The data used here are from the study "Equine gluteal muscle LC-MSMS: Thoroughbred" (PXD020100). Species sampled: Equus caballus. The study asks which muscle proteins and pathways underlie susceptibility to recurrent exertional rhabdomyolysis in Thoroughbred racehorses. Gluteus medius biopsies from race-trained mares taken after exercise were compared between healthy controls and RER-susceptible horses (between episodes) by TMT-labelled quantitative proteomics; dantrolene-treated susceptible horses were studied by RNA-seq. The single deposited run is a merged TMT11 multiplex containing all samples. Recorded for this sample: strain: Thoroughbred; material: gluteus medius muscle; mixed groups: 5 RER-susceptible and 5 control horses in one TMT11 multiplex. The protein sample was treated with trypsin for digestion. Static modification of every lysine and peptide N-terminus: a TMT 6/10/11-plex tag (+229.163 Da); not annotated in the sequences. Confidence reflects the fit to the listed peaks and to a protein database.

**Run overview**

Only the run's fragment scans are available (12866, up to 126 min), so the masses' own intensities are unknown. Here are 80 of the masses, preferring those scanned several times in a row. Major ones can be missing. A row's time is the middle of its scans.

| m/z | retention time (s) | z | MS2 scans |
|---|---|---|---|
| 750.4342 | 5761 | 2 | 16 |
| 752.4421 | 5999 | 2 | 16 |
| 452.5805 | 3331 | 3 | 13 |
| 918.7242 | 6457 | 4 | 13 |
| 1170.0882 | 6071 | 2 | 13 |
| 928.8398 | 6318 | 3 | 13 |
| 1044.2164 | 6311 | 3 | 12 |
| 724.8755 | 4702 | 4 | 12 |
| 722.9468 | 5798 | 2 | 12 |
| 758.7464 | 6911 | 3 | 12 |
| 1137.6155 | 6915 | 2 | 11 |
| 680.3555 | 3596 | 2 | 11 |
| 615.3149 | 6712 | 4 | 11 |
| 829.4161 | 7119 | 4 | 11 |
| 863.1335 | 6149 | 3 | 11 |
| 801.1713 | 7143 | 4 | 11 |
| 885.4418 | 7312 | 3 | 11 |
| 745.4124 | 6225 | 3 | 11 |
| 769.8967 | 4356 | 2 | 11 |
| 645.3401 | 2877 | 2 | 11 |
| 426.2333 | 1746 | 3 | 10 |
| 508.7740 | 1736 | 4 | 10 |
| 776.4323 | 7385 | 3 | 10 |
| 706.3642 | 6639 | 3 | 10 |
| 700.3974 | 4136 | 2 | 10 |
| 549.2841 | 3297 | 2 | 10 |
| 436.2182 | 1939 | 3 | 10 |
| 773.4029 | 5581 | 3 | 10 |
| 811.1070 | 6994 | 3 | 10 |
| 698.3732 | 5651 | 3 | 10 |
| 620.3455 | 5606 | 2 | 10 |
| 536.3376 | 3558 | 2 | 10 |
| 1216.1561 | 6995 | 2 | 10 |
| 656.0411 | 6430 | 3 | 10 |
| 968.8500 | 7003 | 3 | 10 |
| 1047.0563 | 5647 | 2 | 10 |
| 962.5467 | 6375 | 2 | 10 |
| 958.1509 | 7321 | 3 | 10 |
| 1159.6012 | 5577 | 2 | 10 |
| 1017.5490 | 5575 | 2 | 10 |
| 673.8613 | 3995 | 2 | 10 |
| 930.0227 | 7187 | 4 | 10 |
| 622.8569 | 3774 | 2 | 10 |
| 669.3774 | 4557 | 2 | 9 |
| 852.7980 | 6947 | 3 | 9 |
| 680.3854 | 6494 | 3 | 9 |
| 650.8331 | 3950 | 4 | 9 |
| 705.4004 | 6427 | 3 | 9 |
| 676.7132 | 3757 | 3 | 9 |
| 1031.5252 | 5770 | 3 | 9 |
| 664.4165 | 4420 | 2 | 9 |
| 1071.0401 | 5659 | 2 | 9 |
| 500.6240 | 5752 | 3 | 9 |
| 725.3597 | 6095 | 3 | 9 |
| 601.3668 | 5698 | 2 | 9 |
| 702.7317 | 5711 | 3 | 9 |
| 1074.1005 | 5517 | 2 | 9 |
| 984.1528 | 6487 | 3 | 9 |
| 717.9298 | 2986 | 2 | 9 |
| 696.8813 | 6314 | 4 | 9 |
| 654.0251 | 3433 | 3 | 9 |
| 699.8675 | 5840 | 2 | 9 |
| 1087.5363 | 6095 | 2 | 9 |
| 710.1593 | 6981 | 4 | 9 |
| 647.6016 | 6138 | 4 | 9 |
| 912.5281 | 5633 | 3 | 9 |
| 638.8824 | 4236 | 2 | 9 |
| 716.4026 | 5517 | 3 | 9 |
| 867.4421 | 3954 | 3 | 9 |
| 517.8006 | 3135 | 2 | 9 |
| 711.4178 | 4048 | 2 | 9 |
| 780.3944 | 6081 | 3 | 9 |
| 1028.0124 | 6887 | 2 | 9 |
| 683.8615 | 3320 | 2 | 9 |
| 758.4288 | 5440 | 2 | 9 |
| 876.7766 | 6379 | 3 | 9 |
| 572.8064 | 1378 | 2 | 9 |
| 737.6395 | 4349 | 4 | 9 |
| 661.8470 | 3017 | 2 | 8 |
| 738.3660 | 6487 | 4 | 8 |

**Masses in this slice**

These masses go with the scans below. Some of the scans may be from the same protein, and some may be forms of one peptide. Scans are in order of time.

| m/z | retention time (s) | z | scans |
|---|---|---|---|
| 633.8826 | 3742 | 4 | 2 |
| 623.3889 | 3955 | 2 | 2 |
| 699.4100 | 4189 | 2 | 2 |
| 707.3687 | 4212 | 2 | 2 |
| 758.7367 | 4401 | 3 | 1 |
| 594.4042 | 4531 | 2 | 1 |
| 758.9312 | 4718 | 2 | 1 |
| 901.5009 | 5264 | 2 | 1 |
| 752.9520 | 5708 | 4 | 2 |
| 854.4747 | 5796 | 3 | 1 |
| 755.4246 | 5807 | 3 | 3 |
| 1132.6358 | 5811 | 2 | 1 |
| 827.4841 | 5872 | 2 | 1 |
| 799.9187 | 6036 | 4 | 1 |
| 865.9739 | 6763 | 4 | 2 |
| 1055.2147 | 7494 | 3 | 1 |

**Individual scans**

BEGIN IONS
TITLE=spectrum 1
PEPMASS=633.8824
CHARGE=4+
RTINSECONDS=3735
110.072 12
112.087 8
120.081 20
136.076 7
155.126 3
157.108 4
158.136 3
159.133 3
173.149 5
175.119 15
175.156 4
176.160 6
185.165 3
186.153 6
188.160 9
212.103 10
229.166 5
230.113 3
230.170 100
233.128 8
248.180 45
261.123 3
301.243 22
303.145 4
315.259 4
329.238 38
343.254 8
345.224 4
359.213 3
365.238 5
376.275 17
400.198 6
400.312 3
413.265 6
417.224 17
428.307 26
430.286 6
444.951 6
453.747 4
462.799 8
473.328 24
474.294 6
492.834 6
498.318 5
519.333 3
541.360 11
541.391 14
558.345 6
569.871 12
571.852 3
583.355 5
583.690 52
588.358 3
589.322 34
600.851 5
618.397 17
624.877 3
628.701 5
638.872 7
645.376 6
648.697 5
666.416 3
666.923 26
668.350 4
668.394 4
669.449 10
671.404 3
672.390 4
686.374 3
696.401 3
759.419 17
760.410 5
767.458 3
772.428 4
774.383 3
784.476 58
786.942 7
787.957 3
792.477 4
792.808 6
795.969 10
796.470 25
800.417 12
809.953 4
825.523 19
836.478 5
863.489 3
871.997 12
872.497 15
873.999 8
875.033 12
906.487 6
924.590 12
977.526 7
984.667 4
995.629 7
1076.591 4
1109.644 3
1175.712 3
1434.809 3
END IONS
Leading candidate: VVIQDPYRPPGPPGKPK
Est. probability: 0.99
Close rivals: nothing close
Protein: Titin (TTN, A0A5F5PKC5)
Labelled peaks: {"y1": 376.275, "y2": 473.328, "y5": 984.667, "y5^2": 492.834, "y6^2": 541.360, "y7^2": 569.871, "y8^2": 618.397, "y9^2": 666.923, "y9^3": 444.951, "y12^2": 875.033, "y12^3": 583.690, "b1": 329.238, "b2": 428.307, "b3": 541.391, "b4": 669.449, "b5": 784.476, "b8^2": 600.851, "a1": 301.243, "a2": 400.312, "int PYR": 417.224, "int PYRPPG": 668.350, "Imm-R-NH3": 112.087, "Imm-Y": 136.076, "whole tag": 230.170}

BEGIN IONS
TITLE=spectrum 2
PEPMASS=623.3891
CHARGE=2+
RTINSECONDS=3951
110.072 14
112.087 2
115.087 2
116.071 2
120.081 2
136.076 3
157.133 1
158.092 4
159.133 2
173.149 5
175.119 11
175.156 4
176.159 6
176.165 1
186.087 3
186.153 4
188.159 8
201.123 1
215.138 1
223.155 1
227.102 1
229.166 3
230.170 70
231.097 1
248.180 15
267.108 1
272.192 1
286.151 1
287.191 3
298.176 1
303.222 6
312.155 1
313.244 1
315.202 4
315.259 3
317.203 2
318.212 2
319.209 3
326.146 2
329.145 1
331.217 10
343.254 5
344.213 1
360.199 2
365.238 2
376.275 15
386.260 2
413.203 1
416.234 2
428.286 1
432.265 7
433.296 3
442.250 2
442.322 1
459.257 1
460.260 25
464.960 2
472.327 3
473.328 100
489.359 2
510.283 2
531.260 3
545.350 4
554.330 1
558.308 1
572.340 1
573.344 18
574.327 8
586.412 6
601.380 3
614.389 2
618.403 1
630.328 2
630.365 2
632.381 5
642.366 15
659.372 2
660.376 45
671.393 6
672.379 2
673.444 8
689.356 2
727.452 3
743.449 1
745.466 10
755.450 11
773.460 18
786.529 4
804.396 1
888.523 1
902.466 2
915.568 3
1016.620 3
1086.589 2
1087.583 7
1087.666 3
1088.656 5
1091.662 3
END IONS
Leading candidate: TELSIPK
Est. probability: 0.99
Close rivals: nothing close
Protein: Titin (TTN, A0A5F5PKC5)
Labelled peaks: {"y1": 376.275, "y2": 473.328, "y3": 586.412, "y4": 673.444, "y5": 786.529, "y6": 915.568, "b1": 331.217, "b2": 460.260, "b3": 573.344, "b4": 660.376, "b5": 773.460, "b2-H2O": 442.250, "b4-H2O": 642.366, "b5-H2O": 755.450, "a1": 303.222, "a2": 432.265, "a3": 545.350, "a4": 632.381, "a5": 745.466, "prec-H2O^2": 614.389, "int LS": 201.123, "int SIP": 298.176, "whole tag": 230.170}

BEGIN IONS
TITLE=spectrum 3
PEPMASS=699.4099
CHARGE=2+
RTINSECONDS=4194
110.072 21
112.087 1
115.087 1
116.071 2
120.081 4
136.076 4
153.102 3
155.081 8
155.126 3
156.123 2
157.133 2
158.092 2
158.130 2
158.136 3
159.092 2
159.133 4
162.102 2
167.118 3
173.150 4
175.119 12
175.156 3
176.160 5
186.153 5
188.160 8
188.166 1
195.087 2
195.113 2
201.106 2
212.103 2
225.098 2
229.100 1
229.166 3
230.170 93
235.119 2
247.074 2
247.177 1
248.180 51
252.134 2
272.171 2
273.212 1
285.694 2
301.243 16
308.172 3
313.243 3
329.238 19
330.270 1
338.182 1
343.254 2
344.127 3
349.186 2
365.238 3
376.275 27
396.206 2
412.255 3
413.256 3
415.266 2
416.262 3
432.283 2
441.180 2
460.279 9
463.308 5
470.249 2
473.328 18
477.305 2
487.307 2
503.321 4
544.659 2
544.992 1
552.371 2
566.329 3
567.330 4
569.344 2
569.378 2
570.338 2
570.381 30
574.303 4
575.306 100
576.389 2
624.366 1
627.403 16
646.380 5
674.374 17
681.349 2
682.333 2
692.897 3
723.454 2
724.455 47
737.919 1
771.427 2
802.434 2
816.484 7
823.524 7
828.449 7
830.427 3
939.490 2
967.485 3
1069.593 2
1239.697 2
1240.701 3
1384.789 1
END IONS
Leading candidate: VMDVPGPPK
Est. probability: 0.99
Close rivals: nothing close
Protein: Titin (TTN, A0A5F5PKC5)
Labelled peaks: {"y1": 376.275, "y2": 473.328, "y3": 570.381, "y4": 627.403, "y5": 724.455, "y6": 823.524, "y8": 1069.593, "b1": 329.238, "b2": 460.279, "b3": 575.306, "b4": 674.374, "b5": 771.427, "b6": 828.449, "y3-H2O": 552.371, "a1": 301.243, "a2": 432.283, "a4": 646.380, "int PG": 155.081, "int PP-CO": 167.118, "int PP": 195.113, "int MD": 247.074, "int PGP": 252.134, "int PGPP": 349.186, "whole tag": 230.170}

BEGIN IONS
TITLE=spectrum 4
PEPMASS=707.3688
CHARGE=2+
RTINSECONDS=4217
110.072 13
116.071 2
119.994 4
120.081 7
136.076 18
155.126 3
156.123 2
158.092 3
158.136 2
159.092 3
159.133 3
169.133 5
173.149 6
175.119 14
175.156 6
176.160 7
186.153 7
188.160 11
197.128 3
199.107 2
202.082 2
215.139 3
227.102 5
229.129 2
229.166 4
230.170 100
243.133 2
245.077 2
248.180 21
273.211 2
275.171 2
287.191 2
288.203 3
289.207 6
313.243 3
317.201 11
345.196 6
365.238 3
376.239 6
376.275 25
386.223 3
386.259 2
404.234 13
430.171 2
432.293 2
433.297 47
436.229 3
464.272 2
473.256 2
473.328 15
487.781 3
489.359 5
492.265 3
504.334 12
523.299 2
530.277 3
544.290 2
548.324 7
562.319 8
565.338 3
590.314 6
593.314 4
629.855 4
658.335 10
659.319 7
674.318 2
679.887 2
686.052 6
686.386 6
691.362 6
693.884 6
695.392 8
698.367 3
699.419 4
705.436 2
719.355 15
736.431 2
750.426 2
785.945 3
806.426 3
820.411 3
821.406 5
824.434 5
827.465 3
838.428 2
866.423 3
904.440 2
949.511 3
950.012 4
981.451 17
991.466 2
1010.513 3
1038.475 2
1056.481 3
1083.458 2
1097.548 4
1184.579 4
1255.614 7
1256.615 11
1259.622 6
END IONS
Leading candidate: SSWEFDGK
Est. probability: 0.99
Close rivals: nothing close
Protein: Titin (TTN, A0A5F5PKC5)
Labelled peaks: {"y1": 376.275, "y2": 433.297, "y3": 548.324, "y4": 695.392, "y5": 824.434, "y6": 1010.513, "y7": 1097.548, "b1": 317.201, "b2": 404.234, "b3": 590.314, "b4": 719.355, "b5": 866.423, "b6": 981.451, "b7": 1038.475, "y5-H2O": 806.426, "b2-H2O": 386.223, "a1": 289.207, "a2": 376.239, "a3": 562.319, "a4": 691.362, "a5": 838.428, "prec-H2O^2": 698.367, "Imm-F": 120.081, "Imm-W": 159.092, "whole tag": 230.170}

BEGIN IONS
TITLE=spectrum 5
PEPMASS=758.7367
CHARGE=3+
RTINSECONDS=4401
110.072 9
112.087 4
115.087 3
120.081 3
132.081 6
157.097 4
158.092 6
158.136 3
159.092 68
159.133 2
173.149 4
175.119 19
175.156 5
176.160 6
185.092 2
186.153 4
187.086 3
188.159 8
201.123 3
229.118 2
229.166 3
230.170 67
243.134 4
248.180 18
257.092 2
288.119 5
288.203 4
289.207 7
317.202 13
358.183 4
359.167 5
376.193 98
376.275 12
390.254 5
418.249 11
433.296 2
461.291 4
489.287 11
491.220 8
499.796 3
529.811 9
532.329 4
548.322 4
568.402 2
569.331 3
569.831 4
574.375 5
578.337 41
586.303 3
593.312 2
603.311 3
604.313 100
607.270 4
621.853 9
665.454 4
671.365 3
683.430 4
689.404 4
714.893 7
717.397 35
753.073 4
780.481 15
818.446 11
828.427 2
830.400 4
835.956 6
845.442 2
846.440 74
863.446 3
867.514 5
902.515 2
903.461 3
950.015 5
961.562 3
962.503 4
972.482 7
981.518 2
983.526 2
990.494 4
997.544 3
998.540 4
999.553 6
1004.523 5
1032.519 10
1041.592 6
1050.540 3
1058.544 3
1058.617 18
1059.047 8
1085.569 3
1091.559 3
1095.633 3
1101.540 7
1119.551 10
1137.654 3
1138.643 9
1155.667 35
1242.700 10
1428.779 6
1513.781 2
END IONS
Leading candidate: STADLEWSPPLKDGGSR
Est. probability: 0.99
Close rivals: nothing close
Protein: Titin (TTN, A0A5F5PKC5)
Labelled peaks: {"y1": 175.119, "y4": 376.193, "y5": 491.220, "y7": 961.562, "y8": 1058.617, "y8^2": 529.811, "y9": 1155.667, "y9^2": 578.337, "y10": 1242.700, "y10^2": 621.853, "y11": 1428.779, "y11^2": 714.893, "y13^2": 835.956, "b1": 317.202, "b2": 418.249, "b3": 489.287, "b4": 604.313, "b5": 717.397, "b6": 846.440, "b7": 1032.519, "b8": 1119.551, "b13^2": 950.015, "y1-NH3": 158.092, "y4-H2O": 358.183, "y4-NH3": 359.167, "y8-NH3": 1041.592, "y9-H2O": 1137.654, "y9-NH3": 1138.643, "y9-H2O^2": 569.331, "b4-H2O": 586.303, "b6-H2O": 828.427, "b8-H2O": 1101.540, "a1": 289.207, "a2": 390.254, "a3": 461.291, "a5": 689.404, "a6": 818.446, "a7": 1004.523, "a8": 1091.559, "prec-NH3^3": 753.073, "int SP-CO": 157.097, "int SP": 185.092, "int DL-CO": 201.123, "int DL": 229.118, "int LE": 243.134, "int TAD": 288.119, "int PLK": 568.402, "int PPLK": 665.454, "int PLKD": 683.430, "int PPLKD": 780.481, "Imm-R-NH3": 112.087, "Imm-W": 159.092, "whole tag": 230.170}

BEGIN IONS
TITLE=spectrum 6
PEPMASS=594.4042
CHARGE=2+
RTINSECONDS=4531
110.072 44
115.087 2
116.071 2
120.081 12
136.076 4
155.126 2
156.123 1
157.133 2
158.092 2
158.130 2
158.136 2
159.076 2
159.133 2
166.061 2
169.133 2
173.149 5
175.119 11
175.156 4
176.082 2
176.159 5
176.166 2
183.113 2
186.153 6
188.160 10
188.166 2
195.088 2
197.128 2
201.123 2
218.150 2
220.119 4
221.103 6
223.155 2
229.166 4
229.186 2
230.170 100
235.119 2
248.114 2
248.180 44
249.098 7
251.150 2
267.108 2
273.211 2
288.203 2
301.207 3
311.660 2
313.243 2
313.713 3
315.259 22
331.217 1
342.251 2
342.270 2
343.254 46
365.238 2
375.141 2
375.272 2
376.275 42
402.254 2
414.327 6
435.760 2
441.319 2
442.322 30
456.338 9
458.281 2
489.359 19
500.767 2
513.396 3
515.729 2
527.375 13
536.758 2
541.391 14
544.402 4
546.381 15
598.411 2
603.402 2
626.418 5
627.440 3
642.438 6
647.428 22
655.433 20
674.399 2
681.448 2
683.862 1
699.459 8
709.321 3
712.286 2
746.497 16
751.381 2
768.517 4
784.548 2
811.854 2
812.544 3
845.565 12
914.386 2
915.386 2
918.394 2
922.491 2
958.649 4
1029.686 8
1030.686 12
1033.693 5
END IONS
Leading candidate: LVVTGLK
Est. probability: 0.99
Close rivals: nothing close
Protein: Titin (TTN, A0A5F5PKC5)
Labelled peaks: {"y1": 376.275, "y2": 489.359, "y3": 546.381, "y4": 647.428, "y5": 746.497, "y6": 845.565, "b1": 343.254, "b2": 442.322, "b3": 541.391, "b4": 642.438, "b5": 699.459, "b6": 812.544, "y5-NH3^2": 365.238, "b5-H2O": 681.448, "a1": 315.259, "a2": 414.327, "a3": 513.396, "a6": 784.548, "whole tag": 230.170}
Probable co-eluting peptide: ILAQITGTEHLK, 3+, precursor 594.70. Ions: b2 456.338, b3 527.375, y3 626.418, b4 655.433, b5 768.517

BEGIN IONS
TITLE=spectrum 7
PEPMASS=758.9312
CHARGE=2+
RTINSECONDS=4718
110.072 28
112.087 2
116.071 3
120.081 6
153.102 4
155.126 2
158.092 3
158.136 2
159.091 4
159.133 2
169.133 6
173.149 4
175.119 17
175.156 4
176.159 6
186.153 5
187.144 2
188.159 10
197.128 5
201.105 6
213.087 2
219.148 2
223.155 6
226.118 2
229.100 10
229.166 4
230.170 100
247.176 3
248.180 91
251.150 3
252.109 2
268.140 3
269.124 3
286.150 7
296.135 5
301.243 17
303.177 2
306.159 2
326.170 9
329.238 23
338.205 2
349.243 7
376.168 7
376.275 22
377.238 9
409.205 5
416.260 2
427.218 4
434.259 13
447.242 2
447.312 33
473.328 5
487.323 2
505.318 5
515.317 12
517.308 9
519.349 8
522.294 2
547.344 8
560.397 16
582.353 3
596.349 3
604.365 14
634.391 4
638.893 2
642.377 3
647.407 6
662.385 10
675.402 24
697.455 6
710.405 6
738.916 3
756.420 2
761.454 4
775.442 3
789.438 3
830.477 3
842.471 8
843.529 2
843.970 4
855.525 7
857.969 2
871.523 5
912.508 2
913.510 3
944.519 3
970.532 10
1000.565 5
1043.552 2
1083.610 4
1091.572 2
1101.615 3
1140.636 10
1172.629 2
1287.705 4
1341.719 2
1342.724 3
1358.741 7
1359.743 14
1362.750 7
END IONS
Leading candidate: FGIGAPVETIQR
Est. probability: 0.99
Close rivals: nothing close
Protein: Titin (TTN, A0A5F5PKC5)
Labelled peaks: {"y1": 175.119, "y2": 303.177, "y3": 416.260, "y4": 517.308, "y7": 842.471, "y8": 913.510, "y9": 970.532, "y10": 1083.610, "y11": 1140.636, "b1": 377.238, "b2": 434.259, "b3": 547.344, "b4": 604.365, "b5": 675.402, "b7": 871.523, "b8": 1000.565, "b9": 1101.615, "y1-NH3": 158.092, "y2-NH3": 286.150, "a1": 349.243, "a3": 519.349, "a5": 647.407, "a7": 843.529, "int GAP": 226.118, "int PVE": 326.170, "int PVET": 427.218, "Imm-R-NH3": 112.087, "Imm-F": 120.081, "whole tag": 230.170}

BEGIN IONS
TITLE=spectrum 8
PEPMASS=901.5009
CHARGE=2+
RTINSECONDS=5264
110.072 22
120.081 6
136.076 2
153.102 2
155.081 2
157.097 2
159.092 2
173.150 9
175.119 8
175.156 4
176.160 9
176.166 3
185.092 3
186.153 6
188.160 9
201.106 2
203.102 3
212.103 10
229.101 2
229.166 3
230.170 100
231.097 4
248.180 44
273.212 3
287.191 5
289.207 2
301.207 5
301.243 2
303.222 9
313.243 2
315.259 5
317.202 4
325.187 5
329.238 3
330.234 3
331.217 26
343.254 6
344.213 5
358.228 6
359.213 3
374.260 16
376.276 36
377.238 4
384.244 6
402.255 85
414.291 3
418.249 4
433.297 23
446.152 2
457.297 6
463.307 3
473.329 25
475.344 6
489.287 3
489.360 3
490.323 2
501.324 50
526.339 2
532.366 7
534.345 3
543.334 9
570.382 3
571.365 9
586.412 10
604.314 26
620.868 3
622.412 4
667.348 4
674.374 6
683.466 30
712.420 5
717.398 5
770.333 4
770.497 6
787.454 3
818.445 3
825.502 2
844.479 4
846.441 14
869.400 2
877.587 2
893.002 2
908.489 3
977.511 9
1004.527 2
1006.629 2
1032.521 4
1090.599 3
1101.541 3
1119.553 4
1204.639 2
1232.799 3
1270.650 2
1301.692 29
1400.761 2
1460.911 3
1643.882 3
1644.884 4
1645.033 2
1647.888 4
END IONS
Relative to scan 5, this peptide measures about 472.20 Da lighter. Shared peaks include that scan's b1, b2, b3, b4, b5, b6, b7 and b8. Shifted by that mass: that scan's y7 to 489.360 (y2 here), y8 to 586.412 (y3 here), y9 to 683.466 (y4 here), y10 to 770.497 (y5 here).
Leading candidate: STADLEWSPPLK
Est. probability: 0.99
Close rivals: nothing close
Protein: Titin (TTN, A0A5F5PKC5)
Labelled peaks: {"y1": 376.276, "y2": 489.360, "y3": 586.412, "y4": 683.466, "y5": 770.497, "b1": 317.202, "b2": 418.249, "b3": 489.287, "b4": 604.314, "b5": 717.398, "b6": 846.441, "b7": 1032.521, "b8": 1119.553, "b8-H2O": 1101.541, "a1": 289.207, "a6": 818.445, "a7": 1004.527, "prec-NH3^2": 893.002, "Imm-W": 159.092, "whole tag": 230.170}

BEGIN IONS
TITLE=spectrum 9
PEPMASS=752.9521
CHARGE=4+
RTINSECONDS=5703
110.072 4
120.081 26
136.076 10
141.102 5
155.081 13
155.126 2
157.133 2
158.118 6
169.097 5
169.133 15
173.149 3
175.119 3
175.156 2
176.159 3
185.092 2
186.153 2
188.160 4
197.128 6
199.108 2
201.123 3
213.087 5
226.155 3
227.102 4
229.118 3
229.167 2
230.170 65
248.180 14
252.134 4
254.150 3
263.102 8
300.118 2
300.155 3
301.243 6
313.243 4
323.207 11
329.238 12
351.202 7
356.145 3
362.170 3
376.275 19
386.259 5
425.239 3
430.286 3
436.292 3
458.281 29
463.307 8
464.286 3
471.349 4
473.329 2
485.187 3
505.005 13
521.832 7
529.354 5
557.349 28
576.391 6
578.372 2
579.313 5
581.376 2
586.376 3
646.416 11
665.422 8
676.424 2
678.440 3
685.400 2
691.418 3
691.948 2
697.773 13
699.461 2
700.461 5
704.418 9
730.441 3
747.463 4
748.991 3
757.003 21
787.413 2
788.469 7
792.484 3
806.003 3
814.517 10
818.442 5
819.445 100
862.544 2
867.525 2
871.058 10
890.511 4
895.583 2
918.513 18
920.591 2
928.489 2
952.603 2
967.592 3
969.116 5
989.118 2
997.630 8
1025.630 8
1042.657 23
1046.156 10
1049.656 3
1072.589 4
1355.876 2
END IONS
Leading candidate: VEVFDVPGPVLDLKPVVTNRK
Est. probability: 0.99
Close rivals: nothing close
Protein: Titin (TTN, A0A5F5PKC5)
Labelled peaks: {"y1": 376.275, "y3": 646.416, "y4": 747.463, "y7": 1042.657, "y7^2": 521.832, "y8^2": 700.461, "y9^2": 757.003, "y9^3": 505.005, "y10^2": 814.517, "y11^2": 871.058, "y12^2": 920.591, "y13^2": 969.116, "y14^2": 997.630, "y14^3": 665.422, "y15^2": 1046.156, "y15^3": 697.773, "b1": 329.238, "b2": 458.281, "b3": 557.349, "b4": 704.418, "b5": 819.445, "b6": 918.513, "b8": 1072.589, "y4-NH3": 730.441, "y7-NH3": 1025.630, "y8-NH3^2": 691.948, "y10-NH3^2": 806.003, "y11-NH3^2": 862.544, "y14-NH3^2": 989.118, "a1": 301.243, "a2": 430.286, "a3": 529.354, "a4": 676.424, "int PG": 155.081, "int VP-CO": 169.133, "int VP": 197.128, "int VT": 201.123, "int EV": 229.118, "int PGP": 252.134, "int VPG": 254.150, "int FD": 263.102, "int VPGP": 351.202, "int VFD": 362.170, "int PVLD": 425.239, "int PGPVL": 464.286, "int LK": 471.349, "int PGPVLD": 579.313, "int DLK": 586.376, "int LDLK": 699.461, "int PVLDLK": 895.583, "Imm-F": 120.081, "whole tag": 230.170}

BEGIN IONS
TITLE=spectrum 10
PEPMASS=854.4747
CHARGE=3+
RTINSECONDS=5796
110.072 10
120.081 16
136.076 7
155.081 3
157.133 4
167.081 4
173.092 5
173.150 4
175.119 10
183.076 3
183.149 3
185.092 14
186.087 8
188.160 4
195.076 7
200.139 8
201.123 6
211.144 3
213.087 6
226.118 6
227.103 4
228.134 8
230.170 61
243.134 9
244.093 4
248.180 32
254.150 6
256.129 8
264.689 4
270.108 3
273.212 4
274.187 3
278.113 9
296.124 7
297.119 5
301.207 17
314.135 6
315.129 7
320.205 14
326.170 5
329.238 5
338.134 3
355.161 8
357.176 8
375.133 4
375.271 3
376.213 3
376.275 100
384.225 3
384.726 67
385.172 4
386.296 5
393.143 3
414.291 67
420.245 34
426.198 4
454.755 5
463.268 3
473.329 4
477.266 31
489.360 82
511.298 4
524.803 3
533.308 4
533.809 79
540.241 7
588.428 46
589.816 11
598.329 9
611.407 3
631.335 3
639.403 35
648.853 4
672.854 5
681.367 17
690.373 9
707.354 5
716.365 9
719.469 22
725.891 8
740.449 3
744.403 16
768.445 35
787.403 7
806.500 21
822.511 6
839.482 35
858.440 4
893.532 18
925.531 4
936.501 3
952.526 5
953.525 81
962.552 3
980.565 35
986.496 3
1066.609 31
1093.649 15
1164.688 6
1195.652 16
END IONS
Leading candidate: ALPQEANIETTAISSSMVIK
Est. probability: 0.99
Close rivals: nothing close
Protein: Titin (TTN, A0A5F5PKC5)
Labelled peaks: {"y1": 376.275, "y2": 489.360, "y3": 588.428, "y4": 719.469, "y5": 806.500, "y6": 893.532, "y7": 980.565, "y8": 1093.649, "y9": 1164.688, "b1": 301.207, "b2": 414.291, "b4": 639.403, "b5": 768.445, "b6": 839.482, "b7": 953.525, "b8": 1066.609, "b9": 1195.652, "y7-H2O": 962.552, "b7-NH3": 936.501, "a1": 273.212, "a2": 386.296, "a4": 611.407, "a5": 740.449, "a7": 925.531, "int TA-H2O": 155.081, "int TA": 173.092, "int LP-CO": 183.149, "int AN": 186.087, "int NI-CO": 200.139, "int IS": 201.123, "int LP": 211.144, "int PQ": 226.118, "int NI": 228.134, "int IE": 243.134, "int EAN-H2O": 297.119, "int EAN": 315.129, "int PQE": 355.161, "int NIE": 357.176, "int SSSM": 393.143, "int PQEA": 426.198, "int PQEAN": 540.241, "whole tag": 230.170}

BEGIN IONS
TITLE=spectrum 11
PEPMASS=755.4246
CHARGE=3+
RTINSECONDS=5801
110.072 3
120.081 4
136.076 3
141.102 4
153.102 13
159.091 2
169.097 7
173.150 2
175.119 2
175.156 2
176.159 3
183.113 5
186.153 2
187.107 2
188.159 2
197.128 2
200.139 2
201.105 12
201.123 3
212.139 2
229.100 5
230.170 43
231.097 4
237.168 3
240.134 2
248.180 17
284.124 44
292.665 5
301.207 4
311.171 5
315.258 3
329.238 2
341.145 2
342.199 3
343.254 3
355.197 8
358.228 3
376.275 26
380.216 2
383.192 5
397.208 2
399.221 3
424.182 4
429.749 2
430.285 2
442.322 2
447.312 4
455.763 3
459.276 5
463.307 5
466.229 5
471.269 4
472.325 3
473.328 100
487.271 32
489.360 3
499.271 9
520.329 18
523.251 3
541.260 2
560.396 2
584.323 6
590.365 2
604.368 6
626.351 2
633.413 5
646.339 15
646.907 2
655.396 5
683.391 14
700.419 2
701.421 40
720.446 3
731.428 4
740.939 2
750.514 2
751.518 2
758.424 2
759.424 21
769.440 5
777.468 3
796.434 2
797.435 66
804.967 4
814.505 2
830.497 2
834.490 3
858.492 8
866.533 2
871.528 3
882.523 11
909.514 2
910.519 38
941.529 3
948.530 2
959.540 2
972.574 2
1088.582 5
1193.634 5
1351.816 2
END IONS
Leading candidate: AGEPVNIPADVTGLPMPK
Est. probability: 0.99
Close rivals: nothing close
Protein: Titin (TTN, A0A5F5PKC5)
Labelled peaks: {"y1": 376.275, "y2": 473.328, "y2^2": 237.168, "y3": 604.368, "y4": 701.421, "y5": 814.505, "y6": 871.528, "y7": 972.574, "b1": 301.207, "b2": 358.228, "b3": 487.271, "b4": 584.323, "b5": 683.391, "b6": 797.435, "b7": 910.519, "b10": 1193.634, "a3": 459.276, "a5": 655.396, "a6": 769.440, "a7": 882.523, "int PA-CO": 141.102, "int PA": 169.097, "int VT-H2O": 183.113, "int PV": 197.128, "int PM-CO": 201.105, "int VT": 201.123, "int PM": 229.100, "int GEP": 284.124, "int PVN": 311.171, "int GEPV": 383.192, "int IPAD": 397.208, "int PADVTG": 541.260, "whole tag": 230.170}
Probable co-eluting peptide: GPDFLVTEVENGGSLGSK, 3+, precursor 755.41. Ions: y2 463.307, b3 499.271, y3 520.329, y4 633.413, b4 646.339, y5 720.446, b5 759.424, y6 777.468, y7 834.490, b6 858.492, y8 948.530, b7 959.540, b8 1088.582

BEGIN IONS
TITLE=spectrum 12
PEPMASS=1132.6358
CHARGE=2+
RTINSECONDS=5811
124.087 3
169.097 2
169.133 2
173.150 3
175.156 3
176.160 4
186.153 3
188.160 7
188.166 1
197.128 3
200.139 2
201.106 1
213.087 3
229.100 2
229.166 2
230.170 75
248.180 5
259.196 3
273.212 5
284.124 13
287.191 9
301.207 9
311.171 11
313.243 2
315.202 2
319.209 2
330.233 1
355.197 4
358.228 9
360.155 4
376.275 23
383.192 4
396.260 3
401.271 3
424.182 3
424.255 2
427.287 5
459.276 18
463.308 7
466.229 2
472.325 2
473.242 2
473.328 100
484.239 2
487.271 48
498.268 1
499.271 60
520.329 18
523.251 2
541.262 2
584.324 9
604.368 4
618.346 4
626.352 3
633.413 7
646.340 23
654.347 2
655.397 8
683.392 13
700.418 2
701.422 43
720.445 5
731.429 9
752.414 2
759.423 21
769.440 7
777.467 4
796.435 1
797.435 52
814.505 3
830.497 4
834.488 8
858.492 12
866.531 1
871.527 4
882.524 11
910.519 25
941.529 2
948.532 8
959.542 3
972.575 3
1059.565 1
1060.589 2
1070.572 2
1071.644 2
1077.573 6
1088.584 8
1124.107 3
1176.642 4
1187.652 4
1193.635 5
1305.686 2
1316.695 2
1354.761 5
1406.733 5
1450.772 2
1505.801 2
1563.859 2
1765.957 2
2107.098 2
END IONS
The same neutral mass as scan 11, at another charge and at about the same time. The peaks in common include scan 11's b10, y1, y2, y3, y4, y5, y6 and y7.
Leading candidate: AGEPVNIPADVTGLPMPK
Est. probability: 0.99
Close rivals: nothing close
Protein: Titin (TTN, A0A5F5PKC5)
Labelled peaks: {"y1": 376.275, "y2": 473.328, "y3": 604.368, "y4": 701.422, "y5": 814.505, "y6": 871.527, "y7": 972.575, "y8": 1071.644, "y11": 1354.761, "b1": 301.207, "b2": 358.228, "b3": 487.271, "b4": 584.324, "b5": 683.392, "b6": 797.435, "b7": 910.519, "b10": 1193.635, "b13": 1450.772, "b14": 1563.859, "b9-H2O": 1060.589, "a1": 273.212, "a2": 330.233, "a3": 459.276, "a5": 655.397, "a6": 769.440, "a7": 882.524, "int PA": 169.097, "int PV-CO": 169.133, "int PV": 197.128, "int PM-CO": 201.106, "int PM": 229.100, "int GEP": 284.124, "int PVN": 311.171, "int GEPV": 383.192, "int PVNI": 424.255, "int PADVT": 484.239, "int PADVTG": 541.262, "whole tag": 230.170}
Probable co-eluting peptide: GPDFLVTEVENGGSLGSK, 2+, precursor 1132.60. Ions: y2 463.308, b3 499.271, y3 520.329, y4 633.413, b4 646.340, y5 720.445, b5 759.423, y6 777.467, y7 834.488, b6 858.492, y8 948.532, b7 959.542, y9 1077.573, b8 1088.584, y10 1176.642, b9 1187.652, y11 1305.686, b10 1316.695, y12 1406.733, y13 1505.801, y15 1765.957

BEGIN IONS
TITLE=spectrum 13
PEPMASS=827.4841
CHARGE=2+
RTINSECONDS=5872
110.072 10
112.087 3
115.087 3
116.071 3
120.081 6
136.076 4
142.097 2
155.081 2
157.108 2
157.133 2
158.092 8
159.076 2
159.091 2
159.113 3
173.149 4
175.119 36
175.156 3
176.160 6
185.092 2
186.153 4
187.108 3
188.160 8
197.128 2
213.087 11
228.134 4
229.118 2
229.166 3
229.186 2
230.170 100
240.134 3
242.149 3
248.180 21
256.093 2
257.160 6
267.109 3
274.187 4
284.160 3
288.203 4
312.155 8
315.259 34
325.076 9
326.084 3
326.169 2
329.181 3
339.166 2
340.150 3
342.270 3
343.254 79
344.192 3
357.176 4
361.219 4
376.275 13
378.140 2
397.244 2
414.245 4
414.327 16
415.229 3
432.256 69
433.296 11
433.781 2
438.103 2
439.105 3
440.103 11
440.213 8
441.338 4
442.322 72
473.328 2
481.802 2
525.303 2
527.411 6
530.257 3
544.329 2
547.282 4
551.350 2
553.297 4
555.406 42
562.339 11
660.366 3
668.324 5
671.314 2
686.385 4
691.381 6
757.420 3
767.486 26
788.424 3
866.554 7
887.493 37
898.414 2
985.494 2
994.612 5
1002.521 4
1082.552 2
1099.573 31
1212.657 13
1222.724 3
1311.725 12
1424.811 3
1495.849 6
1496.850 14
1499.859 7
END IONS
Leading candidate: LVLPDVQLDASVR
Est. probability: 0.99
Close rivals: nothing close
Protein: Titin (TTN, A0A5F5PKC5)
Labelled peaks: {"y1": 175.119, "y2": 274.187, "y3": 361.219, "y4": 432.256, "y5": 547.282, "y6": 660.366, "y7": 788.424, "y8": 887.493, "y9": 1002.521, "y10": 1099.573, "y11": 1212.657, "y12": 1311.725, "b1": 343.254, "b2": 442.322, "b3": 555.406, "b5": 767.486, "b6": 866.554, "b7": 994.612, "b9": 1222.724, "y1-H2O": 157.108, "y1-NH3": 158.092, "y2-NH3": 257.160, "y3-NH3": 344.192, "y4-H2O": 414.245, "y4-NH3": 415.229, "y5-NH3": 530.257, "y9-NH3": 985.494, "y10-NH3": 1082.552, "a1": 315.259, "a2": 414.327, "a3": 527.411, "int AS": 159.076, "int SV-CO": 159.113, "int PD-CO": 185.092, "int SV": 187.108, "int PD": 213.087, "int VQ": 228.134, "int LD": 229.118, "int QL": 242.149, "int PDV": 312.155, "int LPD": 326.169, "int QLD": 357.176, "int PDVQ": 440.213, "int PDVQL": 553.297, "int PDVQLD": 668.324, "Imm-R-NH3": 112.087, "whole tag": 230.170}

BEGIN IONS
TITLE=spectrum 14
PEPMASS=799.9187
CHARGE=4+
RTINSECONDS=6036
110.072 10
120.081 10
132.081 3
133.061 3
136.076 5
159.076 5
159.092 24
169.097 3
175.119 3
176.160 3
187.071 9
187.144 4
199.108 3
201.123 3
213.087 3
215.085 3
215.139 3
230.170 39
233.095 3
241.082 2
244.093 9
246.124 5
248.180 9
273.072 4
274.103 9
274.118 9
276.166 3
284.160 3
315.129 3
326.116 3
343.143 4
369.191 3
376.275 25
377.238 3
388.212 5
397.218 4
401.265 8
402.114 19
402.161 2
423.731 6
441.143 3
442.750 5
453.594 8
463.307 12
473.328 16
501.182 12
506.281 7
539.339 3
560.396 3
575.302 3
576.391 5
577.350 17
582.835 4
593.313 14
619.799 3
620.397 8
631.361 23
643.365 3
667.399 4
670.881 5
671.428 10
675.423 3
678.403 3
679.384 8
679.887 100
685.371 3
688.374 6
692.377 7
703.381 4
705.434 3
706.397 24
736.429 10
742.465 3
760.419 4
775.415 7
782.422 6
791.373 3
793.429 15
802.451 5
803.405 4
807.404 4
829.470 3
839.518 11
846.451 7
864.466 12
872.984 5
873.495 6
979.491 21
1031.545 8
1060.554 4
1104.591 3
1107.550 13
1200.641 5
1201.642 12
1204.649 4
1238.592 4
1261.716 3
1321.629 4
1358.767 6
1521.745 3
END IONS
Leading candidate: FESISADQMTISWLPPKDDGGSK
Est. probability: 0.99
Close rivals: nothing close
Protein: Titin (TTN, A0A5F5PKC5)
Labelled peaks: {"y1": 376.275, "y2": 463.307, "y4": 577.350, "y5": 692.377, "y6": 807.404, "y7^2": 582.835, "y8": 1261.716, "y8^2": 631.361, "y9": 1358.767, "y9^2": 679.887, "y9^3": 453.594, "y10^2": 736.429, "y11^2": 829.470, "y12^2": 872.984, "b1": 377.238, "b2": 506.281, "b3": 593.313, "b4": 706.397, "b5": 793.429, "b6": 864.466, "b7": 979.491, "b8": 1107.550, "b9": 1238.592, "y9-H2O^2": 670.881, "b3-H2O": 575.302, "b5-H2O": 775.415, "b6-H2O": 846.451, "b10-H2O": 1321.629, "b12-H2O": 1521.745, "a4": 678.403, "int SA": 159.076, "int AD": 187.071, "int TI-CO": 187.144, "int SI": 201.123, "int MT-H2O": 215.085, "int TI": 215.139, "int MT": 233.095, "int DQ": 244.093, "int SW-CO": 246.124, "int SAD": 274.103, "int SW": 274.118, "int ADQ": 315.129, "int SADQ": 402.161, "int PPKD": 667.399, "int PKDD": 685.371, "int PPKDD": 782.422, "Imm-F": 120.081, "Imm-W": 159.092, "whole tag": 230.170}

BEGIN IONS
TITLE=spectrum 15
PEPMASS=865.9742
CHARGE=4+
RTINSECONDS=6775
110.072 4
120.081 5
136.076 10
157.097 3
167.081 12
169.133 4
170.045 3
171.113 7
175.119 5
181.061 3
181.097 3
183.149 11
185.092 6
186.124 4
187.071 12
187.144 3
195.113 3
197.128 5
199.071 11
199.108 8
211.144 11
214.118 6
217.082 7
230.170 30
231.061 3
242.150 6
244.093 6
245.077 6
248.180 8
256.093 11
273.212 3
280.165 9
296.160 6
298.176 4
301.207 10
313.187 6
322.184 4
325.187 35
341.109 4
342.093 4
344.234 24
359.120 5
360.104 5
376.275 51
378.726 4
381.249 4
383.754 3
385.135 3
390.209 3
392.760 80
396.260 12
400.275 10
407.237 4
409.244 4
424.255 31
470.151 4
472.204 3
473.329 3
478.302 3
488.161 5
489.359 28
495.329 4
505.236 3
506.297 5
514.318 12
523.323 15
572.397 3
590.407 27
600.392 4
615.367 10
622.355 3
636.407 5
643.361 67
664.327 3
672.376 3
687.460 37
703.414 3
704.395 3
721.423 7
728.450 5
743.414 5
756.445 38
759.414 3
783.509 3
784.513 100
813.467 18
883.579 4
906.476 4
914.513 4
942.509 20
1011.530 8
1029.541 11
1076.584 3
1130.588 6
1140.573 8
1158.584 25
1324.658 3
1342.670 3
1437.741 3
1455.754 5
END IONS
Leading candidate: AVNEIGESEPSLPLNVVIQDDEVPPTIK
Est. probability: 0.99
Close rivals: nothing close
Protein: Titin (TTN, A0A5F5PKC5)
Labelled peaks: {"y1": 376.275, "y2": 489.359, "y3": 590.407, "y4": 687.460, "y4^2": 344.234, "y5": 784.513, "y5^2": 392.760, "y6": 883.579, "b1": 301.207, "b2": 400.275, "b3": 514.318, "b4": 643.361, "b5": 756.445, "b6": 813.467, "b7": 942.509, "b8": 1029.541, "b9": 1158.584, "b11": 1342.670, "b12": 1455.754, "y3-H2O": 572.397, "y5-H2O^2": 383.754, "b8-H2O": 1011.530, "b9-H2O": 1140.573, "b11-H2O": 1324.658, "b12-H2O": 1437.741, "a1": 273.212, "a4": 615.367, "a5": 728.450, "a7": 914.513, "a9": 1130.588, "int PS-CO": 157.097, "int PS-H2O": 167.081, "int VP-CO": 169.133, "int IG": 171.113, "int PT-H2O": 181.097, "int LP-CO": 183.149, "int PS": 185.092, "int VN-CO": 186.124, "int GE": 187.071, "int PP": 195.113, "int VP": 197.128, "int ES-H2O": 199.071, "int PT": 199.108, "int LP": 211.144, "int VN": 214.118, "int ES": 217.082, "int DD": 231.061, "int IQ": 242.150, "int NE": 244.093, "int DE": 245.077, "int PSL-H2O": 280.165, "int PPT": 296.160, "int PSL": 298.176, "int NVV": 313.187, "int PLN": 325.187, "int DDE-H2O": 342.093, "int QDD": 359.120, "int DDE": 360.104, "int PPTI": 409.244, "int PLNV": 424.255, "int IQDD": 472.204, "int QDDE": 488.161, "int PLNVV": 523.323, "int PSLPLN": 622.355, "int PLNVVI": 636.407, "whole tag": 230.170}

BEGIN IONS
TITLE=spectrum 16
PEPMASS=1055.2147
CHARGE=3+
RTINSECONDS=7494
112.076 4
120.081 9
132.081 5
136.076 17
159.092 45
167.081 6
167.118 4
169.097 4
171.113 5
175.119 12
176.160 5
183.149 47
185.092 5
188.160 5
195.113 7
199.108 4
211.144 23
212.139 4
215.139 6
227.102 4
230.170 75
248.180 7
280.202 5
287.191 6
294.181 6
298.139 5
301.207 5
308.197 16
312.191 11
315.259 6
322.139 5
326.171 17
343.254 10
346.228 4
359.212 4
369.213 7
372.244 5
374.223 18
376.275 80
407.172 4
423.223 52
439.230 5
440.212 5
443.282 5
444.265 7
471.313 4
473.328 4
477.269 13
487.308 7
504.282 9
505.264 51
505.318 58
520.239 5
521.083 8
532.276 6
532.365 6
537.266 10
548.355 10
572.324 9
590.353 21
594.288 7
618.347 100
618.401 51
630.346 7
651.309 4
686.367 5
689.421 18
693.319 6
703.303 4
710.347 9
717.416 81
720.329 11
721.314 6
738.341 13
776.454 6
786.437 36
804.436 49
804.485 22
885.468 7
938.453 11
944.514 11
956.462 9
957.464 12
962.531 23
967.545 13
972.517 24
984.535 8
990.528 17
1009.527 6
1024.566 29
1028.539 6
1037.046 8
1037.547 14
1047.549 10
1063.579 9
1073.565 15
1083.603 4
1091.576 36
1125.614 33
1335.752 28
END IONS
Leading candidate: GSMLVSWTPPLDNGGSPITGYWLEK
Est. probability: 0.99
Close rivals: nothing close
Protein: Titin (TTN, A0A5F5PKC5)
Labelled peaks: {"y1": 376.275, "y2": 505.318, "y3": 618.401, "y4": 804.485, "y5": 967.545, "y6": 1024.566, "y7": 1125.614, "y9": 1335.752, "y17^2": 1037.046, "b1": 287.191, "b2": 374.223, "b3": 505.264, "b4": 618.347, "b5": 717.416, "b7": 990.528, "b8": 1091.576, "y2-H2O": 487.308, "y17-NH3^2": 1028.539, "b6-H2O": 786.437, "b7-H2O": 972.517, "b8-H2O": 1073.565, "a2": 346.228, "a3": 477.269, "a4": 590.353, "a5": 689.421, "a7": 962.531, "a8": 1063.579, "int SP-H2O": 167.081, "int PP-CO": 167.118, "int TP-CO": 171.113, "int PL-CO": 183.149, "int SP": 185.092, "int PP": 195.113, "int TP": 199.108, "int PL": 211.144, "int IT": 215.139, "int PIT-H2O": 294.181, "int PPL": 308.197, "int PIT": 312.191, "int TGY": 322.139, "int PLD": 326.171, "int PITG": 369.213, "int GYW": 407.172, "int PPLD": 423.223, "int PLDN": 440.212, "int PITGY": 532.276, "int PPLDN": 537.266, "int PPLDNG": 594.288, "Imm-Y": 136.076, "Imm-W": 159.092, "whole tag": 230.170, "y17^2 M+1": 1037.547}

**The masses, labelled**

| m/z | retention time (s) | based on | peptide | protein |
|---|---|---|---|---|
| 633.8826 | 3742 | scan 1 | VVIQDPYRPPGPPGKPK | TTN |
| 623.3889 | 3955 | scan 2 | TELSIPK | TTN |
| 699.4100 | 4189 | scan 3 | VMDVPGPPK | TTN |
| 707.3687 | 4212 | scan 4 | SSWEFDGK | TTN |
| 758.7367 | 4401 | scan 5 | STADLEWSPPLKDGGSR | TTN |
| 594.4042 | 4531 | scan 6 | LVVTGLK | TTN |
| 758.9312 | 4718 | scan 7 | FGIGAPVETIQR | TTN |
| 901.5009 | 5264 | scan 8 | STADLEWSPPLK | TTN |
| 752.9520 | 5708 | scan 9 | VEVFDVPGPVLDLKPVVTNRK | TTN |
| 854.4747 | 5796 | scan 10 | ALPQEANIETTAISSSMVIK | TTN |
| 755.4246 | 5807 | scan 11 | AGEPVNIPADVTGLPMPK | TTN |
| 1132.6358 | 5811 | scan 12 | AGEPVNIPADVTGLPMPK | TTN |
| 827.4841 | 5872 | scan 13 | LVLPDVQLDASVR | TTN |
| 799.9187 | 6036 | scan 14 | FESISADQMTISWLPPKDDGGSK | TTN |
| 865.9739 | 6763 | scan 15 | AVNEIGESEPSLPLNVVIQDDEVPPTIK | TTN |
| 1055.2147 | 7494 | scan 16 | GSMLVSWTPPLDNGGSPITGYWLEK | TTN |

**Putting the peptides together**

- Scans 1, 2, 3, 4, 5, 6, 7, 8, 9, 10, 11, 12, 13, 14, 15 and 16: 15 peptides of Titin (TTN, A0A5F5PKC5). These scans cover residues 16081-16101, 16261-16288, 16302-16319, 16350-16356, 16480-16496, 16503-16527, 16732-16739, 16798-16806, 16881-16892, 17116-17138, 17325-17341, 17370-17376, 17409-17421 and 17454-17473 of its 34359 residues.